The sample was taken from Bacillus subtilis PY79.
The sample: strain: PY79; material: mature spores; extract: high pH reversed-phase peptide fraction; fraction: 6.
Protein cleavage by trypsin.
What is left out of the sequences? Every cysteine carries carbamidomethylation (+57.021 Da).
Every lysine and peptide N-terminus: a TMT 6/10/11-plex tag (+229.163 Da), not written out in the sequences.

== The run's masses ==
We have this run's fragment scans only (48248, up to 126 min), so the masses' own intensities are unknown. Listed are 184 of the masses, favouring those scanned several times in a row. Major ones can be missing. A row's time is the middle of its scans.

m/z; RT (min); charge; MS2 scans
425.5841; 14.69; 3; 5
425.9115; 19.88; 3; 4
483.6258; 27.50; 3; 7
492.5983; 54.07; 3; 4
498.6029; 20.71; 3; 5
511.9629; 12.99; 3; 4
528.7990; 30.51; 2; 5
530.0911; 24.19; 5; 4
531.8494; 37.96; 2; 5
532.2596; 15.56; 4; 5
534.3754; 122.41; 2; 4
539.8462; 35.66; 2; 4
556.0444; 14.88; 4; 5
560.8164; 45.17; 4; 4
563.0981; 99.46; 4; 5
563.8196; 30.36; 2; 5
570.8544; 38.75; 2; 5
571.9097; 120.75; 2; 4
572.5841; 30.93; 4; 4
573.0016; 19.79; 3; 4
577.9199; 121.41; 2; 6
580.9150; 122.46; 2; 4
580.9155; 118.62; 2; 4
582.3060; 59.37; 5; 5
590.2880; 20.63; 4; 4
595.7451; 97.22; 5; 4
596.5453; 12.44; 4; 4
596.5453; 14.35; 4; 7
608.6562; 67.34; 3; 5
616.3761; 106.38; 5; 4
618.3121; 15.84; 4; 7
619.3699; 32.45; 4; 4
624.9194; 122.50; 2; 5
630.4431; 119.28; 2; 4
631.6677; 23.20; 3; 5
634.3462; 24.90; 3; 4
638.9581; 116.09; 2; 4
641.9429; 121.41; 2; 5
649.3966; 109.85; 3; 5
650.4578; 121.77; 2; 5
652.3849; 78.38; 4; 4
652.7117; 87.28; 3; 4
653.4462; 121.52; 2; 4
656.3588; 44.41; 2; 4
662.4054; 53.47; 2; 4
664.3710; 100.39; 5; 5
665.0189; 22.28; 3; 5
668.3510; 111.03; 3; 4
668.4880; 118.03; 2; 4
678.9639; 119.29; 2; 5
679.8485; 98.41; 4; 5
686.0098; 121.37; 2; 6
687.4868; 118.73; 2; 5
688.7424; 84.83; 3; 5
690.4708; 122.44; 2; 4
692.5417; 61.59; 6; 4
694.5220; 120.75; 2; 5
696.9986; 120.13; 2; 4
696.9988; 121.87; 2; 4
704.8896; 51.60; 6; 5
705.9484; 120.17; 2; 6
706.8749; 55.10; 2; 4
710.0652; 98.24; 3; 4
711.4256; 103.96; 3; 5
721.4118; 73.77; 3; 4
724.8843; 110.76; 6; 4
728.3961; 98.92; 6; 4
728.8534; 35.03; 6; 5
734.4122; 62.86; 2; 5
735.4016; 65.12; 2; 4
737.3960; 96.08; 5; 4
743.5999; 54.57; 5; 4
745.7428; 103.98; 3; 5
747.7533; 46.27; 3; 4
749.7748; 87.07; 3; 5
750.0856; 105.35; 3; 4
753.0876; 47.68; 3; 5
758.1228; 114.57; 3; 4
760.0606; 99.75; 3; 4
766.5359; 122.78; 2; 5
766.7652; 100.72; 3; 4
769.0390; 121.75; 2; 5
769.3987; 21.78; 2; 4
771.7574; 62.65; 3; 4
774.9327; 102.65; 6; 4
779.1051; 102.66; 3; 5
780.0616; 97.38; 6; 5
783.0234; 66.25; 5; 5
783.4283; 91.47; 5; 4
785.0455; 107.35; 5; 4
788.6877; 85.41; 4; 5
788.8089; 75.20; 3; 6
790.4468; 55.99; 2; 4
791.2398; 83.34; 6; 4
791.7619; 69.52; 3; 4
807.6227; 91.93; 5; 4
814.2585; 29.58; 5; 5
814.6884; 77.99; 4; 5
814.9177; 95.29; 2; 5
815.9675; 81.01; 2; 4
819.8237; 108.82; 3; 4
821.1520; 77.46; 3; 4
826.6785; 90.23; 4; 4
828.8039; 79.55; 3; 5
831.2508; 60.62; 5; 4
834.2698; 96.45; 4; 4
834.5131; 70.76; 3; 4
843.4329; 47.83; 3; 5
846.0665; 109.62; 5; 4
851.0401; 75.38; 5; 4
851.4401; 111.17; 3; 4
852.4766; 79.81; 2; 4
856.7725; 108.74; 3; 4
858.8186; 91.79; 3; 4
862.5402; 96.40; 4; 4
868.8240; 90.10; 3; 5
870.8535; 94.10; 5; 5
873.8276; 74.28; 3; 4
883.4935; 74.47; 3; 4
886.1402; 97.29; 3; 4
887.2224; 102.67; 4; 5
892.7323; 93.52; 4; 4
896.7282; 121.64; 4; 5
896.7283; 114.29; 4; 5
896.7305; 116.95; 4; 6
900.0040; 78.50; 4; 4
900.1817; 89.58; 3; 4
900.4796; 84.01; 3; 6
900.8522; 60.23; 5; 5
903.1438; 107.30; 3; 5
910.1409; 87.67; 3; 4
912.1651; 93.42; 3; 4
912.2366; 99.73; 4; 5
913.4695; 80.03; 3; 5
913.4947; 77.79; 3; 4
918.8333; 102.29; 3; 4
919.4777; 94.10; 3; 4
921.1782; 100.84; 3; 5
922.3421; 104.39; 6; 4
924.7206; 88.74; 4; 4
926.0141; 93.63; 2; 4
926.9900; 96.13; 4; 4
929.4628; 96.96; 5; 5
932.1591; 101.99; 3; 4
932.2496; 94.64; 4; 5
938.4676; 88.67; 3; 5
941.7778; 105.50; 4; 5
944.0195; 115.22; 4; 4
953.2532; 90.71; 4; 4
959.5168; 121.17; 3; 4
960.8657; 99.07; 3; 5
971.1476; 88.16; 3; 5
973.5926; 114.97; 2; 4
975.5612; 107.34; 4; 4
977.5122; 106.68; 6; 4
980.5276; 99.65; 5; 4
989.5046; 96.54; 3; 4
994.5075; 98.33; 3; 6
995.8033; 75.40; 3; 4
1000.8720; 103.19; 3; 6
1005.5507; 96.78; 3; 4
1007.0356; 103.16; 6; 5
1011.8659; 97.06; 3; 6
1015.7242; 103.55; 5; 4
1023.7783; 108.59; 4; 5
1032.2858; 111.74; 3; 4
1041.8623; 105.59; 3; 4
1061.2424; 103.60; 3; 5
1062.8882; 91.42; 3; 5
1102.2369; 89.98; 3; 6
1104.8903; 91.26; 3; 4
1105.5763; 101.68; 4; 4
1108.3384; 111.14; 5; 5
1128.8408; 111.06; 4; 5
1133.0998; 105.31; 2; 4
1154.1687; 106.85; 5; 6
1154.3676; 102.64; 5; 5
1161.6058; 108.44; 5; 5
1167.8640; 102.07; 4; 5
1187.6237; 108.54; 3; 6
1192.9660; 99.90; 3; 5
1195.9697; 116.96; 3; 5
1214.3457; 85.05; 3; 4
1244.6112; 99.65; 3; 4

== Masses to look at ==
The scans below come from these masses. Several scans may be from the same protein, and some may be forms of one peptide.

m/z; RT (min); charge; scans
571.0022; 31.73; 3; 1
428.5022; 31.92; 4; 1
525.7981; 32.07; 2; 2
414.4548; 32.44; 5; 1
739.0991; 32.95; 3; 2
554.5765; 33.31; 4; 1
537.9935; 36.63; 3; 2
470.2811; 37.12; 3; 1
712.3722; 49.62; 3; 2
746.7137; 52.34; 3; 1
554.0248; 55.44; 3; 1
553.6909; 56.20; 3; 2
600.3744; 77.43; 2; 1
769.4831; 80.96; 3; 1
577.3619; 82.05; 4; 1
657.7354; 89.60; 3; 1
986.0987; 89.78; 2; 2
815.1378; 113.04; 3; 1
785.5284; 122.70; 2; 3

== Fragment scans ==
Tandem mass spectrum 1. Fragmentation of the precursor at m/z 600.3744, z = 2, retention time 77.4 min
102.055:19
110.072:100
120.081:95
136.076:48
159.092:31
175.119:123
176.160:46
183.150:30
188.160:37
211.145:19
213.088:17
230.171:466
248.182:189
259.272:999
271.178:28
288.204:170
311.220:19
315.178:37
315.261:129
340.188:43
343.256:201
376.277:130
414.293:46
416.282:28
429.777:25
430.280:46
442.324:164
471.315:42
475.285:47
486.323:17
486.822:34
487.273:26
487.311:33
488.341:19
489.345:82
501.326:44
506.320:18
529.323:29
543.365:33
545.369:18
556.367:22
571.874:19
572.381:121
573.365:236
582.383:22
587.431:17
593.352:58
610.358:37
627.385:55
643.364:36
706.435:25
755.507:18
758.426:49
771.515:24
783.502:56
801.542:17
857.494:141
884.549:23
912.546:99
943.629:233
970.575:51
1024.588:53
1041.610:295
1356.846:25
Ion assignments: y1 +R = 175.119, y2 +L = 288.204, y5 +PIE = 627.385, y6 +M = 758.426, y7 +V = 857.494, b1 +I = 343.256, b2 +V = 442.324, b3 +M = 573.365, b5 +PI = 783.502, b6 +E = 912.546, y2-NH3 = 271.178, y5-NH3 = 610.358, a1 = 315.261, a3 = 545.369, a5 = 755.507, a6 = 884.549, PIE internal = 340.188, immonium E = 102.055, tag ion = 230.171
Sequence: IVMPIELR - 99%

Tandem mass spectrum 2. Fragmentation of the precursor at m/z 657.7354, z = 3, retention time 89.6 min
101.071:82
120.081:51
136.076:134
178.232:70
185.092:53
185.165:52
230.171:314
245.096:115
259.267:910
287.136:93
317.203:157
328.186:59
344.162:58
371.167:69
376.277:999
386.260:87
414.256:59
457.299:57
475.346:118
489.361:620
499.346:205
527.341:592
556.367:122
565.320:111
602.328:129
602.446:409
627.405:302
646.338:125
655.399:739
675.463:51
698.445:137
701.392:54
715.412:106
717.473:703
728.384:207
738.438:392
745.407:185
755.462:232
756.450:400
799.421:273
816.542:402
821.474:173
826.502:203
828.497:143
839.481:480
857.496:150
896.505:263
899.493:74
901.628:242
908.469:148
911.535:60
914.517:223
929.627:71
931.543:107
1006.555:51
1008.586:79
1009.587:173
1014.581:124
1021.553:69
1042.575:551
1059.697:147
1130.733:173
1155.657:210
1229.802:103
Ion assignments: y1 +K = 376.277, y2 +I = 489.361, y3 +L = 602.446, y4 +D = 717.473, y5 +V = 816.542, y6 +L = 929.627, b1 +S = 317.203, b2 +P = 414.256, b3 +I = 527.341, b4 +Q = 655.399, b5 +T = 756.450, b6 +T = 857.496, b7 +G = 914.517, b8 +Q = 1042.575, b9 +L = 1155.657, b5-H2O = 738.438, b6-H2O = 839.481, b7-H2O = 896.505, a2 = 386.260, a3 = 499.346, a4 = 627.405, a8 = 1014.581, TGQ internal = 287.136, LVD internal = 328.186, immonium Q = 101.071, tag ion = 230.171
Sequence: SPIQTTGQLVDLIK - 99%
Likely co-fragmented peptide: FSTYAVPM(ox)IIGEIQR, charge 3, m/z 657.36; its peaks: b3 = 565.320, y5 = 602.328, y6 = 715.412, b4 = 728.384, b5 = 799.421, y7 = 828.497

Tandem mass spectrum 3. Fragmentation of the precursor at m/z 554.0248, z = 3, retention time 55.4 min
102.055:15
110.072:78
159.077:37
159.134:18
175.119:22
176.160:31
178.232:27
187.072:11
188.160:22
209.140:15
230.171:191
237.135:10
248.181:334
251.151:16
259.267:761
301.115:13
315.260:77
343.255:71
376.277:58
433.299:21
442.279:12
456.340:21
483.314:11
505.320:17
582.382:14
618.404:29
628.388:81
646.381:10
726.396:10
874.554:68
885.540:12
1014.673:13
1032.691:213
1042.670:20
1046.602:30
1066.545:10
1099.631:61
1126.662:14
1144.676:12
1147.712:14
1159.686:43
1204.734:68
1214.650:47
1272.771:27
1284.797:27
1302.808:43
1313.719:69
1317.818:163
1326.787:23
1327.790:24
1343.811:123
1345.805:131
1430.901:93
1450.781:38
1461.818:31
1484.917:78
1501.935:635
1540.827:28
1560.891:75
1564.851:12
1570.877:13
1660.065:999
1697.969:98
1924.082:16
Ion assignments: y1 +K = 376.277, y2 +E = 505.320, y3 +L = 618.404, y5 +GK = 1032.691, y6 +N(deam) = 1147.712, y7 +G = 1204.734, y8 +L = 1317.818, b1 +I = 343.255, b2 +L = 456.340, b4 +GN(deam) = 628.388, b6 +GK = 1042.670, b8 +LE = 1284.797, y5-H2O = 1014.673, a1 = 315.260, p = 1660.065, immonium E = 102.055, tag ion = 230.171
Sequence: ILGN(deam)GKLEK - 99%

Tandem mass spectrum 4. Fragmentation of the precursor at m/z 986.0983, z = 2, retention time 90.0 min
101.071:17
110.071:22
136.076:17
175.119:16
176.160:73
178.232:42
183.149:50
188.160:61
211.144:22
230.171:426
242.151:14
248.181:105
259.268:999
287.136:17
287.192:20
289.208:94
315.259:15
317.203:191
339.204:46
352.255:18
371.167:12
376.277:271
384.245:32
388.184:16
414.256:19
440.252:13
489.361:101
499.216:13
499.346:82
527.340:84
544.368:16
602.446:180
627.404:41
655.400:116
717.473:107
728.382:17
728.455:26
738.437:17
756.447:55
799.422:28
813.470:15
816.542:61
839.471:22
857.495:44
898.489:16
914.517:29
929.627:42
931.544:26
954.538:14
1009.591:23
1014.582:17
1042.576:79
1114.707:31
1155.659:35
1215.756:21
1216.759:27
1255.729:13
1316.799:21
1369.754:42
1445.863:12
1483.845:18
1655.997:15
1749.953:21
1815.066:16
Same neutral mass as scan 2, in a different charge state and at about the same time. Recurring here: that scan's b8, b9, y1, y2, y3, y4, y5 and y6.
Ion assignments: y1 +K = 376.277, y2 +I = 489.361, y3 +L = 602.446, y4 +D = 717.473, y5 +V = 816.542, y6 +L = 929.627, y8 +GQ = 1114.707, y9 +T = 1215.756, y10 +T = 1316.799, b1 +S = 317.203, b2 +P = 414.256, b3 +I = 527.340, b4 +Q = 655.400, b5 +T = 756.447, b6 +T = 857.495, b7 +G = 914.517, b8 +Q = 1042.576, b9 +L = 1155.659, b11 +VD = 1369.754, b5-H2O = 738.437, a1 = 289.208, a3 = 499.346, a4 = 627.404, a5 = 728.455, a8 = 1014.582, PI-CO internal = 183.149, PI internal = 211.144, IQ internal = 242.151, TGQ internal = 287.136, PIQ internal = 339.204, QTTG internal = 388.184, PIQT internal = 440.252, immonium Q = 101.071, tag ion = 230.171, y9 M+1 = 1216.759
Sequence: SPIQTTGQLVDLIK - 99%

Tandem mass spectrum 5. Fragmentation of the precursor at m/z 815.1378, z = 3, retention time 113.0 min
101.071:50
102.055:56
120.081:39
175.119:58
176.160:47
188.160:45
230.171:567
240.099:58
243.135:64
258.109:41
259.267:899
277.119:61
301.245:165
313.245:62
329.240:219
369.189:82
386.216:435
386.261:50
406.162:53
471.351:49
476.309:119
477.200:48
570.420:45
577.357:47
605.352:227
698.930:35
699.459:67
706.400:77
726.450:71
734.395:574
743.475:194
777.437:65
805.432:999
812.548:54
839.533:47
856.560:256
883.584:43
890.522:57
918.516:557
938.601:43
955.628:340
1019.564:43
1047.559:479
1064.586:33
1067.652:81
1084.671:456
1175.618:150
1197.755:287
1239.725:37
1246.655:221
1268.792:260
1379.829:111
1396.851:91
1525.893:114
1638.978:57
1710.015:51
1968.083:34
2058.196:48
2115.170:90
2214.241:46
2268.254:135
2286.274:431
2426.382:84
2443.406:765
Ion assignments: y1 +R = 175.119, y4 +PGG = 386.216, y5 +K = 743.475, y6 +L = 856.560, y7 +V = 955.628, y8 +E = 1084.671, y9 +I = 1197.755, y10 +A = 1268.792, y11 +Q = 1396.851, y11++ = 698.930, y12 +E = 1525.893, y13 +L = 1638.978, y14 +A = 1710.015, y17 +FEE = 2115.170, b1 +V = 329.240, b2 +F = 476.309, b3 +E = 605.352, b4 +E = 734.395, b5 +A = 805.432, b6 +L = 918.516, b7 +E = 1047.559, b8 +Q = 1175.618, b9 +A = 1246.655, b14 = 2058.196, y4-NH3 = 369.189, y5-NH3 = 726.450, y6-NH3 = 839.533, y7-NH3 = 938.601, y8-NH3 = 1067.652, y11-NH3 = 1379.829, a1 = 301.245, a3 = 577.357, a4 = 706.400, a5 = 777.437, a6 = 890.522, a7 = 1019.564, p = 2443.406, EQ-H2O internal = 240.099, LE internal = 243.135, EQ internal = 258.109, FE internal = 277.119, FEE internal = 406.162, LK internal = 471.351, FEEA internal = 477.200, VLK internal = 570.420, EVLK internal = 699.459, immonium Q = 101.071, immonium E = 102.055, immonium F = 120.081, tag ion = 230.171
Sequence: VFEEALEQAIEVLKPGGR - 99%

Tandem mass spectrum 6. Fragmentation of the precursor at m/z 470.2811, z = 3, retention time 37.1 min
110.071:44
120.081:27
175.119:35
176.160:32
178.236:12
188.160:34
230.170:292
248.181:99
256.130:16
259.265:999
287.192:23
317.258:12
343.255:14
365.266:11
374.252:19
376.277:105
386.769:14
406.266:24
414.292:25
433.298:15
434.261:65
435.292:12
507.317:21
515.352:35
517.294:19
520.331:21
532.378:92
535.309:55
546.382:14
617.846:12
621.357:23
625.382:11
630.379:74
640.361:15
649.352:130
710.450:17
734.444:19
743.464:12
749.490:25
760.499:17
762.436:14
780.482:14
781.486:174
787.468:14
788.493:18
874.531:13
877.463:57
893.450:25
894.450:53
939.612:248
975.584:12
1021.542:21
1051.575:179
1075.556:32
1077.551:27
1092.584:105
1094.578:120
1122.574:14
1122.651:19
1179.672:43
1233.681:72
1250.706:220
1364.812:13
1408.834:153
Ion assignments: y1 +K = 376.277, y2 +R = 532.378, y5 +NIN(deam) = 874.531, y6 +T = 975.584, y7 +F = 1122.651, b1 +G = 287.192, b2 +F = 434.261, b3 +T = 535.309, b4 +N = 649.352, b5 +I = 762.436, b6 +N(deam) = 877.463, y2-NH3 = 515.352, y3-NH3 = 630.379, y4-NH3 = 743.464, a2 = 406.266, a3 = 507.317, a4 = 621.357, a5 = 734.444, p = 1408.834, immonium F = 120.081, tag ion = 230.170
Sequence: GFTNIN(deam)RK - 99%

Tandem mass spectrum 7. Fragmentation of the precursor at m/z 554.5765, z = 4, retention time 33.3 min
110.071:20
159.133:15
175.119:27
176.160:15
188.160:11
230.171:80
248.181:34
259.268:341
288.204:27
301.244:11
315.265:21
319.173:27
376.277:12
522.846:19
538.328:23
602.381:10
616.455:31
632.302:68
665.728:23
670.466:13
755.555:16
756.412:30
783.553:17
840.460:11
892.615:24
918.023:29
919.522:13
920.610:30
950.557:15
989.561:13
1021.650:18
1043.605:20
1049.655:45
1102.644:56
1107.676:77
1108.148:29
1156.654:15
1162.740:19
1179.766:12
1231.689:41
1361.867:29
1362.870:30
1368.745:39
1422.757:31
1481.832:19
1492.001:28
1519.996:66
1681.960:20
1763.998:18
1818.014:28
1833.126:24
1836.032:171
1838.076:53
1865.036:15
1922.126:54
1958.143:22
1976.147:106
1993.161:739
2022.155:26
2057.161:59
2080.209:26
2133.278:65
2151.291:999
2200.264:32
Ion assignments: y1 +R = 175.119, y3 +GS = 319.173, y6 +PSE = 632.302, y7 +K = 989.561, y8 +L = 1102.644, y9 +E = 1231.689, y10 +H = 1368.745, y11 +L = 1481.832, b2-CH4SO = 670.466, b3-CH4SO = 783.553, b4-CH4SO = 920.610, b5-CH4SO = 1049.655, b6-CH4SO = 1162.740, b7-CH4SO = 1519.996, b10-CH4SO = 1833.126, p++ = 1108.148, immonium H = 110.071, tag ion = 230.171
Sequence: M(ox)KLHELKPSEGSR - 90%

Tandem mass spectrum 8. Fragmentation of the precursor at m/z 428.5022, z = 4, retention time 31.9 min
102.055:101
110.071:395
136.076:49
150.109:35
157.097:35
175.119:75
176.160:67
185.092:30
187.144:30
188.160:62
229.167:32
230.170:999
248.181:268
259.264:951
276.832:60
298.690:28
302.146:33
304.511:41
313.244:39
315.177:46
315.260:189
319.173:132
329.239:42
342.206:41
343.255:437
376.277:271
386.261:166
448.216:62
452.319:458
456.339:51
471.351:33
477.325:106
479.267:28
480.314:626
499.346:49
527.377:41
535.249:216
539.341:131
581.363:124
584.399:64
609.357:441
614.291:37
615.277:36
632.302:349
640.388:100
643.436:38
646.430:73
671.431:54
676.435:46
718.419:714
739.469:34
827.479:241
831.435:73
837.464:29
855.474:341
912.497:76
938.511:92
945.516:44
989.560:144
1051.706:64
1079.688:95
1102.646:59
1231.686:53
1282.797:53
Relative to scan 7, this peptide measures about 504.30 Da lighter. Shared peaks include that scan's y1, y3, y6, y7, y8 and y9.
Ion assignments: y1 +R = 175.119, y3 +GS = 319.173, y4 +E = 448.216, y5 +S = 535.249, y6 +P = 632.302, y7 +K = 989.560, y8 +L = 1102.646, y9 +E = 1231.686, b1 +L = 343.255, b2 +H = 480.314, b3 +E = 609.357, y3-NH3 = 302.146, y6-H2O = 614.291, y6-NH3 = 615.277, a1 = 315.260, a2 = 452.319, a3 = 581.363, immonium E = 102.055, immonium H = 110.071, tag ion = 230.170
Sequence: LHELKPSEGSR - 99%

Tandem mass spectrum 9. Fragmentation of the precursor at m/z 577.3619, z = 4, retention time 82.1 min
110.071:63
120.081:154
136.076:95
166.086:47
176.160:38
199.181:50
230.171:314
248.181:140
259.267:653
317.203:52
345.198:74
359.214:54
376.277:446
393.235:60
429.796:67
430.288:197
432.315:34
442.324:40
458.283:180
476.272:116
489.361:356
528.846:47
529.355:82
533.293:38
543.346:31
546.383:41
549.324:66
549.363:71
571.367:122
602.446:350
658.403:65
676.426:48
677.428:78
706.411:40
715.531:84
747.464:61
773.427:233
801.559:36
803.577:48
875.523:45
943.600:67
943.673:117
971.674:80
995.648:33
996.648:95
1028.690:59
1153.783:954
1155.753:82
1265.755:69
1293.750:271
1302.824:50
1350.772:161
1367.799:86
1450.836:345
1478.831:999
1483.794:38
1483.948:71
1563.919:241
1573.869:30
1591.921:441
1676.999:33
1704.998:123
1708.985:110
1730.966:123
Ion assignments: y1 +K = 376.277, y2 +I = 489.361, y3 +L = 602.446, y4 +I = 715.531, b1 +E = 359.214, b2 +V = 458.283, b3 +L = 571.367, b4 +S = 658.403, b5 +D = 773.427, b7 +YK = 1293.750, b8 +G = 1350.772, b9 +Q = 1478.831, b10 +L = 1591.921, b11 +I = 1704.998, a2 = 430.288, a7 = 1265.755, a9 = 1450.836, a10 = 1563.919, a11 = 1676.999, KGQ internal = 543.346, YKGQ internal = 706.411, immonium Y = 136.076, tag ion = 230.171
Sequence: EVLSDYKGQLILIK - 99%
Likely co-fragmented peptide: LVSFAQQNM(ox)GGGQF, charge 3, m/z 576.96; its peaks: y1 = 166.086, b2 = 442.324, b3 = 529.355, b4 = 676.426, b5 = 747.464, b6 = 875.523

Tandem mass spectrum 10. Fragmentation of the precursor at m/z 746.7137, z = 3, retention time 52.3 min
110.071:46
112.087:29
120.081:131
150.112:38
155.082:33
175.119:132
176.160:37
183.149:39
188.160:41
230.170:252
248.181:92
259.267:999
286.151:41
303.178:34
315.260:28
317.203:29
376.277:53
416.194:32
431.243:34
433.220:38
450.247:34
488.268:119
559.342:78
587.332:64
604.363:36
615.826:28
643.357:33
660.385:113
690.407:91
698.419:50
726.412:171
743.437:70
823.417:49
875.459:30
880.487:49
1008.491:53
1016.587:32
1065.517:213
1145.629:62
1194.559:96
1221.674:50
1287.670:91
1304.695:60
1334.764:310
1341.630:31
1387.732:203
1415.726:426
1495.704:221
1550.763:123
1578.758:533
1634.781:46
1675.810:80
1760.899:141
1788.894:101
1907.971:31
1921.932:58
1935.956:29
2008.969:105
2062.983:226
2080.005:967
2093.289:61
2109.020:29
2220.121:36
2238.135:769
Ion assignments: y1 +R = 175.119, y2 +Q = 303.178, y3 +F = 450.247, y5 +PL = 660.385, y6 +M(diox) = 823.417, y8 +GQ = 1008.491, y9 +G = 1065.517, y10 +E = 1194.559, y11 +F = 1341.630, y13 +PG = 1495.704, y18 = 1921.932, b1 +S = 317.203, b3 +GG = 431.243, b4 +G = 488.268, b5 +V = 587.332, b6 +R = 743.437, b11++ = 615.826, b12 +G = 1287.670, b13 +Q = 1415.726, b14 +M(diox) = 1578.758, b15 +P = 1675.810, b16 +L = 1788.894, b17 +F = 1935.956, y2-NH3 = 286.151, y3-NH3 = 433.220, y5-NH3 = 643.357, y14-NH3 = 1634.781, b6-NH3 = 726.412, b8-NH3 = 880.487, a5 = 559.342, a13 = 1387.732, a14 = 1550.763, a16 = 1760.899, a17 = 1907.971, p = 2238.135, immonium R-NH3 = 112.087, immonium F = 120.081, tag ion = 230.170
Sequence: SGGGVRPGFEGGQM(diox)PLFQR - 90%

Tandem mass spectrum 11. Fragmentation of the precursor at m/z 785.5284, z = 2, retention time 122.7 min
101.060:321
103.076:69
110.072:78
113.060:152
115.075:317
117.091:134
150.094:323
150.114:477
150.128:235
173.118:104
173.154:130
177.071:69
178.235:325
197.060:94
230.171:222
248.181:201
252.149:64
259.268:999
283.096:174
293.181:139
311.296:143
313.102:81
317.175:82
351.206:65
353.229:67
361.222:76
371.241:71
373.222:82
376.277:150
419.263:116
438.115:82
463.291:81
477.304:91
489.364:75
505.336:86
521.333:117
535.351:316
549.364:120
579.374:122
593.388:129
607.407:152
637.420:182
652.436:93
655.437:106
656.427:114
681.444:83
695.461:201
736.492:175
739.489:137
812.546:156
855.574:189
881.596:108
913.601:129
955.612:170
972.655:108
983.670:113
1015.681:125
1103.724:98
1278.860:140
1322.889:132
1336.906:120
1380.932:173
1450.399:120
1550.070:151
Ion assignments: nothing assigned
Sequence: unknown

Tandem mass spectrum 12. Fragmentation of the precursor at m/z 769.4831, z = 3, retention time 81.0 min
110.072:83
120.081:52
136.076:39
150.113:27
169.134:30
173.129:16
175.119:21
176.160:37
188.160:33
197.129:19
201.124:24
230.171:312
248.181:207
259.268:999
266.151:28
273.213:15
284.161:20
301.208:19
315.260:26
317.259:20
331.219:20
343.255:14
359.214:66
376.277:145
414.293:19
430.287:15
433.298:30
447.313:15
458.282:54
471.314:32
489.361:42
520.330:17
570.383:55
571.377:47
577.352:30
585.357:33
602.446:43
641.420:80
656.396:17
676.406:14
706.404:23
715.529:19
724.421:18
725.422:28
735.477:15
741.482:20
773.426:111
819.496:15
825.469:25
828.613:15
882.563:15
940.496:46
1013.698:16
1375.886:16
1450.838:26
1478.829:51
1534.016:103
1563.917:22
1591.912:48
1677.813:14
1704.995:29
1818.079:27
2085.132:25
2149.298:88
The same neutral mass as scan 9, in a different charge state. Shared peaks include scan 9's b5, b9, b10, b11, y1, y2, y3 and y4.
Ion assignments: y1 +K = 376.277, y2 +I = 489.361, y3 +L = 602.446, y4 +I = 715.529, y5 +L = 828.613, y7 +GQ = 1013.698, y9 +YK = 1534.016, b1 +E = 359.214, b2 +V = 458.282, b5 +LSD = 773.426, b9 = 1478.829, b10 +L = 1591.912, b11 +I = 1704.995, b12 +L = 1818.079, a1 = 331.219, a2 = 430.287, a9 = 1450.838, a10 = 1563.917, immonium Y = 136.076, tag ion = 230.171
Sequence: EVLSDYKGQLILIK - 99%

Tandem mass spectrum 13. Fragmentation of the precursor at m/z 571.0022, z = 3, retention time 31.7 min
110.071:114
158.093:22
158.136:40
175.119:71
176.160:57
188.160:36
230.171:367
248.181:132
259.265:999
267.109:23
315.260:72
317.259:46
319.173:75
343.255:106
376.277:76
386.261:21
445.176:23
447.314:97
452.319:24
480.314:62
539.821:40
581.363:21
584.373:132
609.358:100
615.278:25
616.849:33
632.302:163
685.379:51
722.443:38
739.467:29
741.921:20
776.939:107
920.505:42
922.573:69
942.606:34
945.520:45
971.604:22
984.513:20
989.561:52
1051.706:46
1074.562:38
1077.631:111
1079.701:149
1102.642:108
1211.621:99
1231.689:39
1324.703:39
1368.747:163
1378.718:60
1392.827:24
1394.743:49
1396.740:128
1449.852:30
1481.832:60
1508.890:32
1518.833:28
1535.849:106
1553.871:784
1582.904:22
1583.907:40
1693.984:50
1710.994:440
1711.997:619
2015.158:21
Same neutral mass as scan 8, in a different charge state and at about the same time. Shared peaks include scan 8's b2, b3, y1, y3, y6, y7, y8 and y9.
Ion assignments: y1 +R = 175.119, y3 +GS = 319.173, y6 +PSE = 632.302, y7 +K = 989.561, y8 +L = 1102.642, y9 +E = 1231.689, y10 +H = 1368.747, b1 +L = 343.255, b2 +H = 480.314, b3 +E = 609.358, b4 +L = 722.443, b5 +K = 1079.701, b8 +PSE = 1392.827, b9 +G = 1449.852, y1-NH3 = 158.093, y6-NH3 = 615.278, a1 = 315.260, a2 = 452.319, a3 = 581.363, a5 = 1051.706, p = 1710.994, immonium H = 110.071, tag ion = 230.171, p M+1 = 1711.997
Sequence: LHELKPSEGSR - 99%

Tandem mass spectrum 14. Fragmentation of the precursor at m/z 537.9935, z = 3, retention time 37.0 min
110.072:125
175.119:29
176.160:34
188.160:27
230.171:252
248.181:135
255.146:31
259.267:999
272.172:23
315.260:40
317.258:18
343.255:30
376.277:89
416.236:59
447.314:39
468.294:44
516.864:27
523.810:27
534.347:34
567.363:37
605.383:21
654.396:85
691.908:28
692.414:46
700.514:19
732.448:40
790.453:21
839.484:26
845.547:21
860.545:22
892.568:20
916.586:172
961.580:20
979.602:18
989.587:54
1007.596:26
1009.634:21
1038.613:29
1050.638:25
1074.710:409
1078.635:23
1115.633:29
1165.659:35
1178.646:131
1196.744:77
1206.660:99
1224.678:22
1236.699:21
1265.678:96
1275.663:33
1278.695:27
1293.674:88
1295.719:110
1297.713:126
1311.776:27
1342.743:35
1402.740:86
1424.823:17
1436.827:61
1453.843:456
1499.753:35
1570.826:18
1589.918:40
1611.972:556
Ion assignments: y1 +K = 376.277, y2 +A = 447.314, y3 +S = 534.347, y4 +A = 605.383, y5 +S = 692.414, y6 +F = 839.484, y7 +K = 1196.744, y8 +N(deam) = 1311.776, b2 +AN(deam) = 416.236, b5 +KFS = 1007.596, b6 +A = 1078.635, b7 +S = 1165.659, b8 +A = 1236.699, b5-H2O = 989.587, a5 = 979.602, a6 = 1050.638, p = 1611.972, tag ion = 230.171
Sequence: AN(deam)KFSASAK - 90%

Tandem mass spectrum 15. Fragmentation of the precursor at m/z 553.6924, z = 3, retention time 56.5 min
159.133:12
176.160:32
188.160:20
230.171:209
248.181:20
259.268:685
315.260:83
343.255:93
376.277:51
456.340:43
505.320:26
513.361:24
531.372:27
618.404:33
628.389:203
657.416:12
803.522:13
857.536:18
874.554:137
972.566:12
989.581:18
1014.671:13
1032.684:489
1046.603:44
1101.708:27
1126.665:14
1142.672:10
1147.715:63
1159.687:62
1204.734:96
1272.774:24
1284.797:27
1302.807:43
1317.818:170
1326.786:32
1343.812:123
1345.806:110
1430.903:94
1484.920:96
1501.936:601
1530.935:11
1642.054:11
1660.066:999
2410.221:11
Against scan 3, the neutral mass is about 1.00 Da lighter. Recurring here: that scan's b1, b2, y1, y2, y3 and y5.
Ion assignments: y1 +K = 376.277, y2 +E = 505.320, y3 +L = 618.404, y5 +GK = 1032.684, b1 +I = 343.255, b2 +L = 456.340, b3 +G = 513.361, y5-H2O = 1014.671, a1 = 315.260, tag ion = 230.171
Sequence: ILGNGKLEK - 90%

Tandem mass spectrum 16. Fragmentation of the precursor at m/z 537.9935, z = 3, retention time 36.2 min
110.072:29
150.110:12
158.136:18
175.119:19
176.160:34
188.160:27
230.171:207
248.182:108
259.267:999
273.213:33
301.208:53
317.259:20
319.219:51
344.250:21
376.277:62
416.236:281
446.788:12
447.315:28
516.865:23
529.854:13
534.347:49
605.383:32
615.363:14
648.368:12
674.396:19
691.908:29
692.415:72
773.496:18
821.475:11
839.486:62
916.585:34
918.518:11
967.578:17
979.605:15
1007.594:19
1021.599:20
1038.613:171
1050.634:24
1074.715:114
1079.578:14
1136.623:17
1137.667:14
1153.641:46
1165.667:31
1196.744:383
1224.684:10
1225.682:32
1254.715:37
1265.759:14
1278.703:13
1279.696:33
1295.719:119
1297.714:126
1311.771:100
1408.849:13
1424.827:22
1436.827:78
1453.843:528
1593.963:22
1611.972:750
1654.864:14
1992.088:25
The same precursor as scan 14. The peaks in common include that scan's y1, y2, y3, y4, y5, y6, y7 and y8.
Ion assignments: y1 +K = 376.277, y2 +A = 447.315, y3 +S = 534.347, y4 +A = 605.383, y5 +S = 692.415, y6 +F = 839.486, y7 +K = 1196.744, y8 +N(deam) = 1311.771, b1 +A = 301.208, b2 +N(deam) = 416.236, b3 +K = 773.496, b5 +FS = 1007.594, b7 +AS = 1165.667, y6-H2O = 821.475, a1 = 273.213, a5 = 979.605, a7 = 1137.667, p = 1611.972, tag ion = 230.171
Sequence: AN(deam)KFSASAK - 99%

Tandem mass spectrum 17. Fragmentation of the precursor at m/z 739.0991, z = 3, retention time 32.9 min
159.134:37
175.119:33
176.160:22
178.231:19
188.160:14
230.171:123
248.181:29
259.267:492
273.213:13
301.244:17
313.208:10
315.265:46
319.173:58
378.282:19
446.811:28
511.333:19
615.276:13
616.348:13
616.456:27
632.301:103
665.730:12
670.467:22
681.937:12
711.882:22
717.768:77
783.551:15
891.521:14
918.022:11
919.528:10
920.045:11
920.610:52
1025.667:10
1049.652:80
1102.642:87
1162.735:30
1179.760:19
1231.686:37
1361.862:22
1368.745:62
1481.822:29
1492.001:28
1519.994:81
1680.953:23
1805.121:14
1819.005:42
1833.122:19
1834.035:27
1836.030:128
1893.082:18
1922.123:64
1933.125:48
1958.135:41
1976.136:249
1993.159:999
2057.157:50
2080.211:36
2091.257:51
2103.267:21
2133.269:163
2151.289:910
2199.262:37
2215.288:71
The same neutral mass as scan 7, in a different charge state and at about the same time. The peaks in common include scan 7's y1, y3, y6, y8, y9, y10 and y11.
Ion assignments: y1 +R = 175.119, y3 +GS = 319.173, y6 +PSE = 632.301, y8 +LK = 1102.642, y9 +E = 1231.686, y9++ = 616.348, y10 +H = 1368.745, y11 +L = 1481.822, y12++ +K = 920.045, y6-NH3 = 615.276, b2-CH4SO = 670.467, b3-CH4SO = 783.551, b4-CH4SO = 920.610, b5-CH4SO = 1049.652, b6-CH4SO = 1162.735, b7-CH4SO = 1519.994, b10-CH4SO = 1833.122, p-CH4SO+++ = 717.768, p = 2215.288, tag ion = 230.171
Sequence: M(ox)KLHELKPSEGSR - 90%

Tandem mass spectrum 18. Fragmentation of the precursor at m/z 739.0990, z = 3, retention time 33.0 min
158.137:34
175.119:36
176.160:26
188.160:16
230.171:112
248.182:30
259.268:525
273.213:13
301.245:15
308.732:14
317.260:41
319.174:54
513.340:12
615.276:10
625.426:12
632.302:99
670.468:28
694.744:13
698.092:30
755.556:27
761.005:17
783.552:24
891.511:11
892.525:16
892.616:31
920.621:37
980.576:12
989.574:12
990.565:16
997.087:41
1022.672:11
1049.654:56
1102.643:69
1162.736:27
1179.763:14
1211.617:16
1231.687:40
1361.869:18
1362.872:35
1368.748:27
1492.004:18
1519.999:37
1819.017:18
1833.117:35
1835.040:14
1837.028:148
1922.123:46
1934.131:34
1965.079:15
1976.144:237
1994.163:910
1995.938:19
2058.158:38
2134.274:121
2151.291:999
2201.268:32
The same precursor as scan 17 and at about the same time. Recurring here: scan 17's y1, y3, y6, y8, y9 and y10.
Ion assignments: y1 +R = 175.119, y3 +GS = 319.174, y6 +PSE = 632.302, y8 +LK = 1102.643, y9 +E = 1231.687, y10 +H = 1368.748, y6-NH3 = 615.276, b2-CH4SO = 670.468, b3-CH4SO = 783.552, b5-CH4SO = 1049.654, b6-CH4SO = 1162.736, b7-CH4SO = 1519.999, b10-CH4SO = 1833.117, tag ion = 230.171
Sequence: M(ox)KLHELKPSEGSR - 90%

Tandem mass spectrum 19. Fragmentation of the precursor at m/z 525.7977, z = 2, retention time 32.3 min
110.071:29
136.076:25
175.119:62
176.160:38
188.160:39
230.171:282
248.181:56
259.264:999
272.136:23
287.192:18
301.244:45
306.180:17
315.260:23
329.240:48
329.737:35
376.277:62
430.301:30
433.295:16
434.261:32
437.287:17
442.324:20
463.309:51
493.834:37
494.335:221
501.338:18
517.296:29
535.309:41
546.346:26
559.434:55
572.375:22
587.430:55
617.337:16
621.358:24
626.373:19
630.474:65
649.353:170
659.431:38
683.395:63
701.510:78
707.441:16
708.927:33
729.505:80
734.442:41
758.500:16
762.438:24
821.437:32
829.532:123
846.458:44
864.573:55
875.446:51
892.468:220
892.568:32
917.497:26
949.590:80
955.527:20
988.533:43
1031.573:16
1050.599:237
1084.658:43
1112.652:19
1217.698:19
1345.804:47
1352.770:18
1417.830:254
Compared with scan 6, the neutral mass is about 358.24 Da lighter. Shared peaks include scan 6's b1, b2, b3, b4 and b5. Moved by the same mass: scan 6's y6 to 617.337 (y5 here).
Ion assignments: y1 +R = 175.119, y5 = 617.337, b1 +G = 287.192, b2 +F = 434.261, b3 +T = 535.309, b4 +N = 649.353, b5 +I = 762.438, y2-NH3 = 272.136, b3-H2O = 517.296, a4 = 621.358, a5 = 734.442, p = 1050.599, tag ion = 230.171
Sequence: GFTNINR - 90%
Likely co-fragmented peptide: KAAYGYSK, charge 3, m/z 525.66; its peaks: y1 = 376.277, y2 = 463.309, y3 = 626.373, y4 = 683.395, b3 = 729.505, y5 = 846.458, b4 = 892.568, y6 = 917.497, b5 = 949.590, y7 = 988.533, b6 = 1112.652

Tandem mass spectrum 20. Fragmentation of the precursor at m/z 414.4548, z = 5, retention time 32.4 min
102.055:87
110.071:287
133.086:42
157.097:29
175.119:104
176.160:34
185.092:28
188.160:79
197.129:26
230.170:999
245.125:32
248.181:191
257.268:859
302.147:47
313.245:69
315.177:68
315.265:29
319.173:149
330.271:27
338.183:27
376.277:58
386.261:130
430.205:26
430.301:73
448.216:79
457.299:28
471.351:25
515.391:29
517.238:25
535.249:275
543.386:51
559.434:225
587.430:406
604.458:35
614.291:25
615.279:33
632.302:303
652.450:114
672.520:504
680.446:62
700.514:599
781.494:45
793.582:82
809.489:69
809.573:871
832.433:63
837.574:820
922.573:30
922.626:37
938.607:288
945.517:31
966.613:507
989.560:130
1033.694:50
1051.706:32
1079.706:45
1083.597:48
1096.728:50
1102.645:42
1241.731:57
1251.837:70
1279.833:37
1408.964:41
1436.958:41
Compared with scan 13, this peptide measures about 357.25 Da heavier. Shared peaks include that scan's y1, y3, y6, y7 and y8. Moved by the same mass: that scan's b1 to 700.514 (b2 here), b2 to 837.574 (b3 here), b3 to 966.613 (b4 here), b4 to 1079.706 (b5 here), b5 to 1436.958 (b6 here).
Ion assignments: y1 +R = 175.119, y3 +GS = 319.173, y4 +E = 448.216, y5 +S = 535.249, y6 +P = 632.302, y7 +K = 989.560, y8 +L = 1102.645, b1 +K = 587.430, b2 +L = 700.514, b3 +H = 837.574, b4 +E = 966.613, b5 +L = 1079.706, b6 +K = 1436.958, y2-NH3 = 245.125, y3-NH3 = 302.147, y4-H2O = 430.205, y5-H2O = 517.238, y6-H2O = 614.291, y6-NH3 = 615.279, a1 = 559.434, a2 = 672.520, a3 = 809.573, a5 = 1051.706, a6 = 1408.964, PS-CO internal = 157.097, PS internal = 185.092, LK internal = 471.351, immonium E = 102.055, immonium H = 110.071, tag ion = 230.170
Sequence: KLHELKPSEGSR - 99%

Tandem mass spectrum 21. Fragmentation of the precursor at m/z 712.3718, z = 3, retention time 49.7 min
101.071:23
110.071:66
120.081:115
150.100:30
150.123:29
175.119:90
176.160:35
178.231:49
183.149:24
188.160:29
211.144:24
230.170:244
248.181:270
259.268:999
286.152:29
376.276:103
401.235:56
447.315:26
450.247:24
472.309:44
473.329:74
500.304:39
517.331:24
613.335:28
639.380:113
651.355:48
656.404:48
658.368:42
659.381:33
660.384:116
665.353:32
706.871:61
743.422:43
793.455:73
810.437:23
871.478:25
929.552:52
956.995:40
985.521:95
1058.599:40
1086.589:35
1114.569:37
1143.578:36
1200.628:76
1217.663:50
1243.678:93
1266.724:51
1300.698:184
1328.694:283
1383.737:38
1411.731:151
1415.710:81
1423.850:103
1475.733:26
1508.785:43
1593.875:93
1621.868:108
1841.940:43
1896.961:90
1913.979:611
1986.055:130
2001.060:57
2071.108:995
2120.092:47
Compared with scan 10, this peptide measures about 103.03 Da lighter. The peaks in common include that scan's y1, y3 and y5. Moved by the same mass: scan 10's b14 to 1475.733 (b13 here).
Ion assignments: y1 +R = 175.119, y3 +FQ = 450.247, y5 +PL = 660.384, b3 +GGG = 401.235, b4 +V = 500.304, b5 +R = 656.404, b9 = 1086.589, b11 +GG = 1200.628, b12 +Q = 1328.694, b13 +M(ox) = 1475.733, y2-NH3 = 286.152, y6-CH4SO = 743.422, y7-CH4SO = 871.478, y9-CH4SO = 985.521, y10-CH4SO = 1114.569, y13-CH4SO = 1415.710, b5-NH3 = 639.380, b7-NH3 = 793.455, b13-CH4SO = 1411.731, b14-CH4SO = 1508.785, b15-CH4SO = 1621.868, a4 = 472.309, a9 = 1058.599, a12 = 1300.698, immonium Q = 101.071, immonium F = 120.081, tag ion = 230.170
Sequence: GGGVRPGFEGGQM(ox)PLFQR - 99%

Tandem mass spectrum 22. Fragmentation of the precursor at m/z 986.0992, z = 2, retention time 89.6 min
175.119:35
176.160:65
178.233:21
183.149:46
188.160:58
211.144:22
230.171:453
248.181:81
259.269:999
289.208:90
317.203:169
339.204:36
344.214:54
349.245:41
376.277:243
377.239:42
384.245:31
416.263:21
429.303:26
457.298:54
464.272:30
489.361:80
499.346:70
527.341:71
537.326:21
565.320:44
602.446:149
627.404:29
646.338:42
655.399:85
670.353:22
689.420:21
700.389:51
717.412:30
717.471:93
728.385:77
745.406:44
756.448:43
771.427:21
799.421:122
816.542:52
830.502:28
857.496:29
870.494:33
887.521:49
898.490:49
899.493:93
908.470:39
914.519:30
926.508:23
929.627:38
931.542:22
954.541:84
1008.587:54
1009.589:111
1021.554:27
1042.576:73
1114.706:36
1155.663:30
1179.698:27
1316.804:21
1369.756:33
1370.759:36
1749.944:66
The same neutral mass as scan 2, in a different charge state and at about the same time. The peaks in common include scan 2's b8, b9, y1, y2, y3, y4, y5 and y6.
Ion assignments: y1 +K = 376.277, y2 +I = 489.361, y3 +L = 602.446, y4 +D = 717.471, y5 +V = 816.542, y6 +L = 929.627, y8 +GQ = 1114.706, y10 +TT = 1316.804, b1 +S = 317.203, b3 +PI = 527.341, b4 +Q = 655.399, b5 +T = 756.448, b6 +T = 857.496, b7 +G = 914.519, b8 +Q = 1042.576, b9 +L = 1155.663, b11 +VD = 1369.756, a1 = 289.208, a3 = 499.346, a4 = 627.404, PIQ internal = 339.204, tag ion = 230.171, b11 M+1 = 1370.759
Sequence: SPIQTTGQLVDLIK - 99%
Likely co-fragmented peptide: FSTYAVPM(ox)IIGEIQR, charge 2, m/z 985.53; its peaks: y1 = 175.119, y3 = 416.263, b2 = 464.272, b3 = 565.320, b4 = 728.385, b5 = 799.421, b6 = 898.490

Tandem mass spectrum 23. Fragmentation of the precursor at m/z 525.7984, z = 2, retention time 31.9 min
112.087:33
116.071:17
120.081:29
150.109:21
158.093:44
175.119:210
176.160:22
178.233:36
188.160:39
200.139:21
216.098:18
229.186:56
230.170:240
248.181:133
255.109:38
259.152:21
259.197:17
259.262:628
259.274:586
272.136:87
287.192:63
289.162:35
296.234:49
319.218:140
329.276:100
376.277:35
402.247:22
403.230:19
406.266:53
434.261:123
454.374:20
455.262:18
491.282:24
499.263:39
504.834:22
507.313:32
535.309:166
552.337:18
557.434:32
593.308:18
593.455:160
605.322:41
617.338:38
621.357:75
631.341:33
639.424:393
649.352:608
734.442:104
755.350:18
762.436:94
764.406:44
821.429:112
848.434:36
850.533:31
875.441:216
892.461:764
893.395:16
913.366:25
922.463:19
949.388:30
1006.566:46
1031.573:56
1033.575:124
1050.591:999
Same precursor as scan 19 and at about the same time. The peaks in common include that scan's b1, b2, b3, b4, b5, y1 and y5.
Ion assignments: y1 +R = 175.119, y2 +N = 289.162, y3 +I = 402.247, y5 +TN = 617.338, y6 +F = 764.406, b1 +G = 287.192, b2 +F = 434.261, b3 +T = 535.309, b4 +N = 649.352, b5 +I = 762.436, y1-NH3 = 158.093, y2-NH3 = 272.136, y4-NH3 = 499.263, b4-H2O = 631.341, a1 = 259.197, a2 = 406.266, a3 = 507.313, a4 = 621.357, a5 = 734.442, p = 1050.591, immonium R-NH3 = 112.087, immonium F = 120.081, tag ion = 230.170
Sequence: GFTNINR - 99%

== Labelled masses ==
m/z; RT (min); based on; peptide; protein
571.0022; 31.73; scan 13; LHELKPSEGSR; rplO
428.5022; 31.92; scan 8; LHELKPSEGSR; rplO
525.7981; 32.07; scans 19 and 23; GFTNINR; rplO
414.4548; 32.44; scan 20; KLHELKPSEGSR; rplO
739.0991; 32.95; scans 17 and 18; M(ox)KLHELKPSEGSR; rplO
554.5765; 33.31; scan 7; M(ox)KLHELKPSEGSR; rplO
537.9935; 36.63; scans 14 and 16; AN(deam)KFSASAK; rplO
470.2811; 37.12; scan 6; GFTNIN(deam)RK; rplO
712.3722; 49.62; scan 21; GGGVRPGFEGGQM(ox)PLFQR; rplO
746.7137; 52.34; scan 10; SGGGVRPGFEGGQM(diox)PLFQR; rplO
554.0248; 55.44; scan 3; ILGN(deam)GKLEK; rplO
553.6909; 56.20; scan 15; ILGNGKLEK; rplO
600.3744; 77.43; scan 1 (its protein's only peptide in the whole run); IVMPIELR; abh (rests on one peptide)
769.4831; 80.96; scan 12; EVLSDYKGQLILIK; rsmH
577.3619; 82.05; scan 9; EVLSDYKGQLILIK; rsmH
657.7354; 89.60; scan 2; SPIQTTGQLVDLIK; rsmH
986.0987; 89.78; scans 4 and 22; SPIQTTGQLVDLIK; rsmH
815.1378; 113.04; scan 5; VFEEALEQAIEVLKPGGR; rsmH
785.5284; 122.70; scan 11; unknown; -

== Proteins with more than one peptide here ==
- Scans 2, 4, 5, 9, 12 and 22: 3 peptides of Ribosomal RNA small subunit methyltransferase H (rsmH, Q07876). These scans cover residues 63-76, 174-187 and 219-236 of its 311 residues.
- Scans 3, 6, 7, 8, 10, 13, 14, 15, 16, 17, 18, 19, 20, 21 and 23: 9 peptides of Large ribosomal subunit protein uL15 (rplO, P19946). These scans cover residues 1-13, 42-60, 65-72, 111-119 and 125-133 of its 146 residues.